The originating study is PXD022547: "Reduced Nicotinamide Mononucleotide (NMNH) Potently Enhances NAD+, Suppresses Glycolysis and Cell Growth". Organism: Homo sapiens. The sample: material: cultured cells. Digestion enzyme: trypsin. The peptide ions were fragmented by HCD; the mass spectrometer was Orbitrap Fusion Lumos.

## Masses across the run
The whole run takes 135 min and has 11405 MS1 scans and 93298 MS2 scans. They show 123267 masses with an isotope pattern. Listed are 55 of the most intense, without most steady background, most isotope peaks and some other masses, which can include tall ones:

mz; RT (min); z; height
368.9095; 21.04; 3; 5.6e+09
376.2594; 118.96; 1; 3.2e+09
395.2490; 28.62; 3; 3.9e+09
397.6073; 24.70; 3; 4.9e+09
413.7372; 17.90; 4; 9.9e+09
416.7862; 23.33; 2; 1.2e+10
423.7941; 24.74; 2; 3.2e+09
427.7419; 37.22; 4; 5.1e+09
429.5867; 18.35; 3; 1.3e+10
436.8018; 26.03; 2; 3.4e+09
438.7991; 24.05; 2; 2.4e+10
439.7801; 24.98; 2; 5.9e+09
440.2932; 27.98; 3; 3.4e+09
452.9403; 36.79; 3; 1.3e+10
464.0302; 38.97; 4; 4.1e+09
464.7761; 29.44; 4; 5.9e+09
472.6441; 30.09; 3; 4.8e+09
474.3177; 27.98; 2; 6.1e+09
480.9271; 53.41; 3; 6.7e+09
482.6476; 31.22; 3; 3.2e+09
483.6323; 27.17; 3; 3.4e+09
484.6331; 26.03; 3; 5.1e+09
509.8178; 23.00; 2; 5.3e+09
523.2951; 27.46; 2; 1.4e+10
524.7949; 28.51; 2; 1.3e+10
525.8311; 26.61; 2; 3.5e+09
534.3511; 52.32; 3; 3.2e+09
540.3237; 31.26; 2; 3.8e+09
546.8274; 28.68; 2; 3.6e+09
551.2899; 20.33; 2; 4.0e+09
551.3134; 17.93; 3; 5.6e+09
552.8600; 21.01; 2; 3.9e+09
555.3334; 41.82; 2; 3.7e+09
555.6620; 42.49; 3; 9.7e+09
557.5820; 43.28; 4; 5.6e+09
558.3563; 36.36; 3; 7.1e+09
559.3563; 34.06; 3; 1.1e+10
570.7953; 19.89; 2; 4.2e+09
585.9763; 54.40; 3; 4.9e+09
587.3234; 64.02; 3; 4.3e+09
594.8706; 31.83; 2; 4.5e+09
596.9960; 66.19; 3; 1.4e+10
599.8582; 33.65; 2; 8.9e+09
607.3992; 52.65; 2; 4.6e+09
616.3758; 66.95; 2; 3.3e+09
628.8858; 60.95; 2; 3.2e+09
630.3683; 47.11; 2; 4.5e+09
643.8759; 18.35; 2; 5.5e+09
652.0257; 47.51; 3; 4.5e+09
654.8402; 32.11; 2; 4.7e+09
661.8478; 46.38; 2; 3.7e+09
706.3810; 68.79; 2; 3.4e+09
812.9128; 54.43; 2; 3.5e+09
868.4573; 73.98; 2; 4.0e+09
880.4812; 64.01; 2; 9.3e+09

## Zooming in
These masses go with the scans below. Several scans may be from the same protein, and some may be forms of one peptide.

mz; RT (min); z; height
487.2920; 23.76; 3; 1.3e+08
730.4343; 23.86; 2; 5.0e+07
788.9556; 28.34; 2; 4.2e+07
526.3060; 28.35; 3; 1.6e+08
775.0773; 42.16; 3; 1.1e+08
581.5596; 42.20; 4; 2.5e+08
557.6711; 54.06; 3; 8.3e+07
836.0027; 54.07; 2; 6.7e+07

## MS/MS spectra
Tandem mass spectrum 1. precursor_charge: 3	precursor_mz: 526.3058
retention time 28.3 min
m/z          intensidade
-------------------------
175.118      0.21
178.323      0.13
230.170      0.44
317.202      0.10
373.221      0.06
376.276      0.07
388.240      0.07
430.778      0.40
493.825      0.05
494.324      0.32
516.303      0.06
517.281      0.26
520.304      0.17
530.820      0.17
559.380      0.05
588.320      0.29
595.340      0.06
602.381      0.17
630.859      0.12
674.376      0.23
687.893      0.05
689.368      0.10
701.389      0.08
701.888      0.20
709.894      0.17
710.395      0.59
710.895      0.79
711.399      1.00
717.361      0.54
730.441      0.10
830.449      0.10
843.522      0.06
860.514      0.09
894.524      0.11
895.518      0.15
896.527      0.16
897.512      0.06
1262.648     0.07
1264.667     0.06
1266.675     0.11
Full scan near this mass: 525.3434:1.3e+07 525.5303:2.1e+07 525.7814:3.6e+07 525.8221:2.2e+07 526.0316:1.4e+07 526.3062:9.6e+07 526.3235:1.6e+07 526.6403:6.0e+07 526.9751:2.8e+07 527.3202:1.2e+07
Ion assignments:
- 175.118: y1
- 430.778: y5++
- 530.820: y7++
- 595.340: y8++
- 630.859: y9++
- 317.202: b1
- 388.240: b2
- 517.281: b3
- 588.320: b4
- 717.361: b5
- 830.449: b6
- 602.381: y3-NH3
- 730.441: y4-NH3
- 843.522: y5-NH3
- 689.368: a5
- 520.304: prec-H2O+++
- 230.170: intact tag
What it could be:
- [TMT6plex]-SAEAELQSK[TMT6plex]R	99%
Protein: Plectin (PLEC, Q15149)

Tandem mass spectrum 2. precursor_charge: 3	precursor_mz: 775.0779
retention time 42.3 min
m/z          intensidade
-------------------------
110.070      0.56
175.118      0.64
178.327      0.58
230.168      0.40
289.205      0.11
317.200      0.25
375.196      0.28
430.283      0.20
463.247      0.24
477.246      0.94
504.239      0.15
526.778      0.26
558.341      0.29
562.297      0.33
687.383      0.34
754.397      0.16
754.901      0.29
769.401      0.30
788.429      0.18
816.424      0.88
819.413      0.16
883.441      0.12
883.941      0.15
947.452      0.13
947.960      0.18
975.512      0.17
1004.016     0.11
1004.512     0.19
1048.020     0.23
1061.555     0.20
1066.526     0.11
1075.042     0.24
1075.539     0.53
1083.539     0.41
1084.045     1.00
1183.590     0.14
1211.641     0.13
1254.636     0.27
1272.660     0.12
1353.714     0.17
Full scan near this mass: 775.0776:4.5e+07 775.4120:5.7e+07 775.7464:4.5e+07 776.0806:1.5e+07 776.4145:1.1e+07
Ion assignments:
- 175.118: y1
- 375.196: y3
- 504.239: y4
- 754.397: y13++
- 883.441: y15++
- 1004.016: y17++
- 317.200: b1
- 430.283: b2
- 558.341: b3
- 687.383: b4
- 816.424: b5
- 477.246: b6++
- 526.778: b7++
- 562.297: b8++
- 1075.042: b17++
- 1083.539: y9-H2O
- 1183.590: y10-NH3
- 1254.636: y11-NH3
- 1353.714: y12-NH3
- 289.205: a1
- 788.429: a5
- 769.401: prec-NH3+++
- 110.070: immonium H
- 230.168: intact tag
- 754.901: y13++ 13C
- 883.941: y15++ 13C
- 1004.512: y17++ 13C
- 1075.539: b17++ 13C
What it could be:
- [TMT6plex]-SLQEEHVAVAQLREEAER	99%
Protein: Plectin (PLEC, Q15149)

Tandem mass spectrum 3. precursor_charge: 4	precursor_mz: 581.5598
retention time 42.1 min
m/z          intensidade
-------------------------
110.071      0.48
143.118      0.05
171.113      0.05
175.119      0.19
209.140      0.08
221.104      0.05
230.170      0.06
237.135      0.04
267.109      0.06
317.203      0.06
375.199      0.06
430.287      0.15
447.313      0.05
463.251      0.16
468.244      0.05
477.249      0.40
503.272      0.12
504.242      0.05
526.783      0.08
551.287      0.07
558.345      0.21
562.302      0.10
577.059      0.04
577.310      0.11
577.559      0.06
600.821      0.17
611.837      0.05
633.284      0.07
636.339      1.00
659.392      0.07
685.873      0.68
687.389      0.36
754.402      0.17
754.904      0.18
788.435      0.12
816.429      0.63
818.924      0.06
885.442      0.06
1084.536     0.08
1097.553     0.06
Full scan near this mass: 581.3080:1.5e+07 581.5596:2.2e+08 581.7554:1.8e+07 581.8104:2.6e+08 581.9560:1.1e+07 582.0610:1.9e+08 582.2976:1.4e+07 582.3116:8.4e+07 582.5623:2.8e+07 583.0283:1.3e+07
The same neutral mass as scan 2, at another charge and at about the same time. Shared peaks include that scan's b5, b6++, b7++, b8++, y1, y3, y4 and y13++.
Ion assignments:
- 175.119: y1
- 375.199: y3
- 504.242: y4
- 633.284: y5
- 551.287: y9++
- 600.821: y10++
- 636.339: y11++
- 685.873: y12++
- 754.402: y13++
- 503.272: y13+++
- 818.924: y14++
- 317.203: b1
- 430.287: b2
- 558.345: b3
- 687.389: b4
- 816.429: b5
- 477.249: b6++
- 526.783: b7++
- 562.302: b8++
- 611.837: b9++
- 885.442: y7-NH3
- 1084.536: y9-NH3
- 468.244: b6-H2O++
- 659.392: a4
- 788.435: a5
- 577.059: prec-H2O++++
- 577.310: prec-NH3++++
- 143.118: int(VA-CO)
- 171.113: int(VA)
- 209.140: int(HV-CO)
- 237.135: int(HV)
- 267.109: int(EH)
- 110.071: immonium H
- 230.170: intact tag
- 577.559: prec-NH3++++ 13C
- 754.904: y13++ 13C
What it could be:
- [TMT6plex]-SLQEEHVAVAQLREEAER	99%
Protein: Plectin (PLEC, Q15149)

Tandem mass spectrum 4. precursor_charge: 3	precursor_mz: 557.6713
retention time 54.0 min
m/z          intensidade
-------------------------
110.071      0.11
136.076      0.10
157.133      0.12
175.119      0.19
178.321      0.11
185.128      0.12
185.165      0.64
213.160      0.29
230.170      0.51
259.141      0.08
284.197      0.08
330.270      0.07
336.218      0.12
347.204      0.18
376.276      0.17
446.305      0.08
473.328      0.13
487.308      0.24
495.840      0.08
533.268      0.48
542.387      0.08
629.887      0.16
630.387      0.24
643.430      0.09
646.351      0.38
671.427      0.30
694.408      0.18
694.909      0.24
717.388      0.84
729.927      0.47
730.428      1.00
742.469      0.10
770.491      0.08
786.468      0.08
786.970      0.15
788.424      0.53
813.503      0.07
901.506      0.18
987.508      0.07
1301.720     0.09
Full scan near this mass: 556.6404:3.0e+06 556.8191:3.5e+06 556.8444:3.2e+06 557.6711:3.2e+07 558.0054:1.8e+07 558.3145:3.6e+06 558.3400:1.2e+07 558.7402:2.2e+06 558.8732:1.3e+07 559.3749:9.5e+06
Ion assignments:
- 175.119: y1
- 347.204: y3
- 533.268: y5
- 646.351: y6
- 717.388: y7
- 788.424: y8
- 901.506: y9
- 629.887: y10++
- 694.408: y11++
- 729.927: y12++
- 786.468: y13++
- 213.160: b2
- 284.197: b3
- 770.491: b5
- 259.141: y2-NH3
- 185.165: a2
- 157.133: int(LA-CO)
- 185.128: int(LA)
- 487.308: int(EK[TMT6plex])
- 542.387: int(K[TMT6plex]LA)
- 671.427: int(LAEK[TMT6plex])
- 230.170: intact tag
- 630.387: y10++ 13C
- 694.909: y11++ 13C
- 786.970: y13++ 13C
What it could be:
- VLAEK[TMT6plex]LAAIGEATR	99%
Protein: Plectin (PLEC, Q15149)

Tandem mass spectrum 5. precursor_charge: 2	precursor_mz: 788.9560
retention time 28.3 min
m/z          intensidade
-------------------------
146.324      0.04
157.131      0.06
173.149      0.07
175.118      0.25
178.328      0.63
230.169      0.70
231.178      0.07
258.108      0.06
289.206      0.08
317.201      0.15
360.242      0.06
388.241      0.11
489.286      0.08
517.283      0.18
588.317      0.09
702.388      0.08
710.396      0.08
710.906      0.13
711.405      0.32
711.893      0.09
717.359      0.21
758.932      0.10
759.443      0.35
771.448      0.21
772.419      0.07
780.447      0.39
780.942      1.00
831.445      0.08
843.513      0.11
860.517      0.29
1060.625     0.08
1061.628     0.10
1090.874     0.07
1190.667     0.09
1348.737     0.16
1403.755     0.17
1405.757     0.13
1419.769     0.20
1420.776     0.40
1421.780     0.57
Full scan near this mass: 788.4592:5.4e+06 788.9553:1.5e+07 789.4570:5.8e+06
Same neutral mass as scan 1, at another charge and at about the same time. The peaks in common include that scan's b1, b2, b3, b4, b5 and y1.
Ion assignments:
- 175.118: y1
- 1060.625: y7
- 317.201: b1
- 388.241: b2
- 517.283: b3
- 588.317: b4
- 717.359: b5
- 289.206: a1
- 360.242: a2
- 489.286: a3
- 780.447: prec-NH3++
- 230.169: intact tag
What it could be:
- [TMT6plex]-SAEAELQSK[TMT6plex]R	99%
Protein: Plectin (PLEC, Q15149)

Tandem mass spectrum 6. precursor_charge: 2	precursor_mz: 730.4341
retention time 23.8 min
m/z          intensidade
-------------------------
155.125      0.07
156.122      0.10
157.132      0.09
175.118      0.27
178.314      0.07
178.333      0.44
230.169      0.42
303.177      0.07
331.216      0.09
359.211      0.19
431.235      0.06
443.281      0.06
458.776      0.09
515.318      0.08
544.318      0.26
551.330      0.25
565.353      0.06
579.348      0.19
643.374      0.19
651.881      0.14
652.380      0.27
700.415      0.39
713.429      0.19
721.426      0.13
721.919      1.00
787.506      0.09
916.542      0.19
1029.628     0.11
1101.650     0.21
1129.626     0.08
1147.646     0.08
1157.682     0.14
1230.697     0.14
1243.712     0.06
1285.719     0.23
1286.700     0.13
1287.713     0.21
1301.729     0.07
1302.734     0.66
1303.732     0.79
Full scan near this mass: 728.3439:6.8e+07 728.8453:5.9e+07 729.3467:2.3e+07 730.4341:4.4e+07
Ion assignments:
- 175.118: y1
- 303.177: y2
- 431.235: y3
- 544.318: y4
- 1101.650: y7
- 551.330: y7++
- 359.211: b1
- 787.506: b3
- 916.542: b4
- 458.776: b4++
- 1029.628: b5
- 515.318: b5++
- 1157.682: b6
- 579.348: b6++
- 643.374: b7++
- 331.216: a1
- 721.426: prec-H2O++
- 721.919: prec-NH3++
- 230.169: intact tag
What it could be:
- [TMT6plex]-EAK[TMT6plex]ELQQR	99%
Protein: Plectin (PLEC, Q15149)

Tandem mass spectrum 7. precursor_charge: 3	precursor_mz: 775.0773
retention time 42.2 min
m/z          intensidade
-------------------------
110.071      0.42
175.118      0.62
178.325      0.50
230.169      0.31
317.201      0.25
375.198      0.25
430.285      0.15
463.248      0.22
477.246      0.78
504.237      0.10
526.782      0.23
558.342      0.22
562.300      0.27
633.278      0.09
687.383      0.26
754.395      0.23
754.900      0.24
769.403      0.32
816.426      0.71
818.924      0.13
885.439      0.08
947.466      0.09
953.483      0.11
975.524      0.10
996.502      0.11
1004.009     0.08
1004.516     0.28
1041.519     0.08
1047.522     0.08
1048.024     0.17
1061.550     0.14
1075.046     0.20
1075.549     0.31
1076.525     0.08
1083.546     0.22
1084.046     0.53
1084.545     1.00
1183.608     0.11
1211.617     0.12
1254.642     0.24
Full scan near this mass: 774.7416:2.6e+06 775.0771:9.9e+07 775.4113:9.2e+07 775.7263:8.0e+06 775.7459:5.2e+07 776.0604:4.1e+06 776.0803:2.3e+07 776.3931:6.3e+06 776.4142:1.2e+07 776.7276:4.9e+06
Same neutral mass as scan 3, at another charge and at about the same time. The peaks in common include that scan's b7++, b8++, y1, y3, y4, y5, y13++ and y14++.
Ion assignments:
- 175.118: y1
- 375.198: y3
- 504.237: y4
- 633.278: y5
- 754.395: y13++
- 818.924: y14++
- 947.466: y16++
- 1004.009: y17++
- 317.201: b1
- 430.285: b2
- 558.342: b3
- 687.383: b4
- 816.426: b5
- 953.483: b6
- 477.246: b6++
- 526.782: b7++
- 562.300: b8++
- 1075.046: b17++
- 885.439: y7-NH3
- 1083.546: y9-H2O
- 1084.545: y9-NH3
- 1183.608: y10-NH3
- 1254.642: y11-NH3
- 769.403: prec-NH3+++
- 110.071: immonium H
- 230.169: intact tag
- 754.900: y13++ 13C
- 1075.549: b17++ 13C
What it could be:
- [TMT6plex]-SLQEEHVAVAQLREEAER	99%
Protein: Plectin (PLEC, Q15149)

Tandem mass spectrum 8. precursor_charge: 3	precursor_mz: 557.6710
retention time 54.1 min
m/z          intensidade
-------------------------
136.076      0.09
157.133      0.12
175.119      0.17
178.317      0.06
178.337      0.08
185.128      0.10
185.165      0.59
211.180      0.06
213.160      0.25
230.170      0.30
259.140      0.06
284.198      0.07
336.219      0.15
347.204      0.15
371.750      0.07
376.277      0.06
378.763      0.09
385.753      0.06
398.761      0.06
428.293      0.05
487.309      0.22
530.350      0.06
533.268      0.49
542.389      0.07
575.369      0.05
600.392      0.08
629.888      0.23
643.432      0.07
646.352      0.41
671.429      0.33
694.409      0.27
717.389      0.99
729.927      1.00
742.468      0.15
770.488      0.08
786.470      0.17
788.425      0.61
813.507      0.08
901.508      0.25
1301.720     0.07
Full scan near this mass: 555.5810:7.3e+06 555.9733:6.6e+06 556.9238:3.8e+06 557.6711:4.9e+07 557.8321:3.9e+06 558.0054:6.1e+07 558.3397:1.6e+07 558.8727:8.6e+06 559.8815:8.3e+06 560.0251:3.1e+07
Same precursor as scan 4 and at about the same time. Shared peaks include scan 4's y6, y7, y8, y9, y10++, y11++, y12++ and y13++.
Ion assignments:
- 175.119: y1
- 347.204: y3
- 533.268: y5
- 646.352: y6
- 717.389: y7
- 788.425: y8
- 901.508: y9
- 629.888: y10++
- 694.409: y11++
- 729.927: y12++
- 786.470: y13++
- 213.160: b2
- 284.198: b3
- 385.753: b5++
- 259.140: y2-NH3
- 185.165: a2
- 157.133: int(LA-CO)
- 185.128: int(LA)
- 487.309: int(EK[TMT6plex])
- 542.389: int(K[TMT6plex]LA)
- 600.392: int(EK[TMT6plex]L)
- 671.429: int(LAEK[TMT6plex])
- 230.170: intact tag
What it could be:
- VLAEK[TMT6plex]LAAIGEATR	99%
Protein: Plectin (PLEC, Q15149)

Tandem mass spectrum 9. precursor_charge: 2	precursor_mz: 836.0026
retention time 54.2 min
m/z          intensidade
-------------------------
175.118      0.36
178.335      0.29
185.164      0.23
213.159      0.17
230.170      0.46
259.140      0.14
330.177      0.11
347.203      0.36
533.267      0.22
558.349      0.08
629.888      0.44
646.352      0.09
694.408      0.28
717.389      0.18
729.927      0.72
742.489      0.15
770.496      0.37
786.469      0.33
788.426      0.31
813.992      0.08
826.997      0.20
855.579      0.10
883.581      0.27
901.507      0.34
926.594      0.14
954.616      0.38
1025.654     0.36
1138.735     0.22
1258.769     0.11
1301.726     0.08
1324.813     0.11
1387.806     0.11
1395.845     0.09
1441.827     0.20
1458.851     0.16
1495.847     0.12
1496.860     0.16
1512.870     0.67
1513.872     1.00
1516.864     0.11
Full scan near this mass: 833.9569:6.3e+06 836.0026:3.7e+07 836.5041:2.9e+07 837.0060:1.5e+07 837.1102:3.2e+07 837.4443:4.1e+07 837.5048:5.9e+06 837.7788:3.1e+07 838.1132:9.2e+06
Same neutral mass as scan 8, in a different charge state and at about the same time. The peaks in common include that scan's y6, y7, y8, y9, y10++, y11++, y12++ and y13++.
Ion assignments:
- 175.118: y1
- 347.203: y3
- 533.267: y5
- 646.352: y6
- 717.389: y7
- 788.426: y8
- 901.507: y9
- 1258.769: y10
- 629.888: y10++
- 1387.806: y11
- 694.408: y11++
- 1458.851: y12
- 729.927: y12++
- 786.469: y13++
- 213.159: b2
- 770.496: b5
- 883.581: b6
- 954.616: b7
- 1025.654: b8
- 1138.735: b9
- 1324.813: b11
- 1395.845: b12
- 259.140: y2-NH3
- 330.177: y3-NH3
- 1441.827: y12-NH3
- 185.164: a2
- 826.997: prec-H2O++
- 230.170: intact tag
What it could be:
- VLAEK[TMT6plex]LAAIGEATR	99%
Protein: Plectin (PLEC, Q15149)

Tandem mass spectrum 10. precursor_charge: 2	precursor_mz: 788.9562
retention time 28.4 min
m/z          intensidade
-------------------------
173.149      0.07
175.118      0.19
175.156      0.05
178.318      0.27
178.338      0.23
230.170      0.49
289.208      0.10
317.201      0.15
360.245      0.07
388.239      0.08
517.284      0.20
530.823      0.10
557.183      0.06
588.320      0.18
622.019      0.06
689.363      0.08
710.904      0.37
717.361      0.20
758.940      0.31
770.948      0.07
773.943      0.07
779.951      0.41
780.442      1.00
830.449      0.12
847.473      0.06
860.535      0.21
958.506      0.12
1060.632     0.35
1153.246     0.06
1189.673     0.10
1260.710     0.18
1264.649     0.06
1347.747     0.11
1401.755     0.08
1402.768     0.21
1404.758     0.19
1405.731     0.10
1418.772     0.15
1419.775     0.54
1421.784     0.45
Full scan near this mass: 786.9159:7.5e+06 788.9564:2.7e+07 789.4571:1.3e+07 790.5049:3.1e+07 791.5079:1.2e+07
Same precursor as scan 5 and at about the same time. Shared peaks include scan 5's b1, b2, b3, b4, b5, y1 and y7.
Ion assignments:
- 175.118: y1
- 1060.632: y7
- 530.823: y7++
- 1189.673: y8
- 1260.710: y9
- 317.201: b1
- 388.239: b2
- 517.284: b3
- 588.320: b4
- 717.361: b5
- 830.449: b6
- 958.506: b7
- 289.208: a1
- 360.245: a2
- 689.363: a5
- 779.951: prec-H2O++
- 780.442: prec-NH3++
- 230.170: intact tag
What it could be:
- [TMT6plex]-SAEAELQSK[TMT6plex]R	99%
Protein: Plectin (PLEC, Q15149)

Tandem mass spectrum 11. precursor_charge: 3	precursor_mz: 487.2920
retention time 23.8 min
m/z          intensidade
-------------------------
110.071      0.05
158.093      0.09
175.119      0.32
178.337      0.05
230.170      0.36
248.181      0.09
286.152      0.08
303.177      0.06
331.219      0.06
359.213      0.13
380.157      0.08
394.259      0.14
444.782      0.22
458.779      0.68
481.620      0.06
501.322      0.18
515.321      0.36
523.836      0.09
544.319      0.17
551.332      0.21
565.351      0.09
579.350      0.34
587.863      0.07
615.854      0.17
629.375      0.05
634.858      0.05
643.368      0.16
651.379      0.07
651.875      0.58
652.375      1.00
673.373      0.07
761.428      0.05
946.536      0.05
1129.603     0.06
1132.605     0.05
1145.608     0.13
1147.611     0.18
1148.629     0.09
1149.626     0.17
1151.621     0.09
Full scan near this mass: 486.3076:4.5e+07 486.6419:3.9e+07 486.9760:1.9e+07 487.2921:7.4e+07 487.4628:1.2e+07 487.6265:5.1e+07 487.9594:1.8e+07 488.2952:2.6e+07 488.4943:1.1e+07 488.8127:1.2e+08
The same neutral mass as scan 6, in a different charge state and at about the same time. Shared peaks include scan 6's b1, b4++, b5++, b6++, y1, y2, y4 and y7++.
Ion assignments:
- 175.119: y1
- 303.177: y2
- 544.319: y4
- 551.332: y7++
- 359.213: b1
- 394.259: b3++
- 458.779: b4++
- 515.321: b5++
- 579.350: b6++
- 158.093: y1-NH3
- 286.152: y2-NH3
- 331.219: a1
- 481.620: prec-NH3+++
- 230.170: intact tag
What it could be:
- [TMT6plex]-EAK[TMT6plex]ELQQR	99%
Protein: Plectin (PLEC, Q15149)

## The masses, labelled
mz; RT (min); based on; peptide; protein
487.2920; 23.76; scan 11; [TMT6plex]-EAK[TMT6plex]ELQQR; PLEC
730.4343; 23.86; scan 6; [TMT6plex]-EAK[TMT6plex]ELQQR; PLEC
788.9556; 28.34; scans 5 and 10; [TMT6plex]-SAEAELQSK[TMT6plex]R; PLEC
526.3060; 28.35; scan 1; [TMT6plex]-SAEAELQSK[TMT6plex]R; PLEC
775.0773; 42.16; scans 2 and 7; [TMT6plex]-SLQEEHVAVAQLREEAER; PLEC
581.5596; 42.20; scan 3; [TMT6plex]-SLQEEHVAVAQLREEAER; PLEC
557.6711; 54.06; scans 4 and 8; VLAEK[TMT6plex]LAAIGEATR; PLEC
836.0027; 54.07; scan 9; VLAEK[TMT6plex]LAAIGEATR; PLEC

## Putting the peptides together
- Scans 1, 2, 3, 4, 5, 6, 7, 8, 9, 10 and 11: 4 peptides of Plectin (PLEC, Q15149). These scans cover residues 1526-1533, 1710-1719, 1732-1749 and 1971-1984 of its 4684 residues.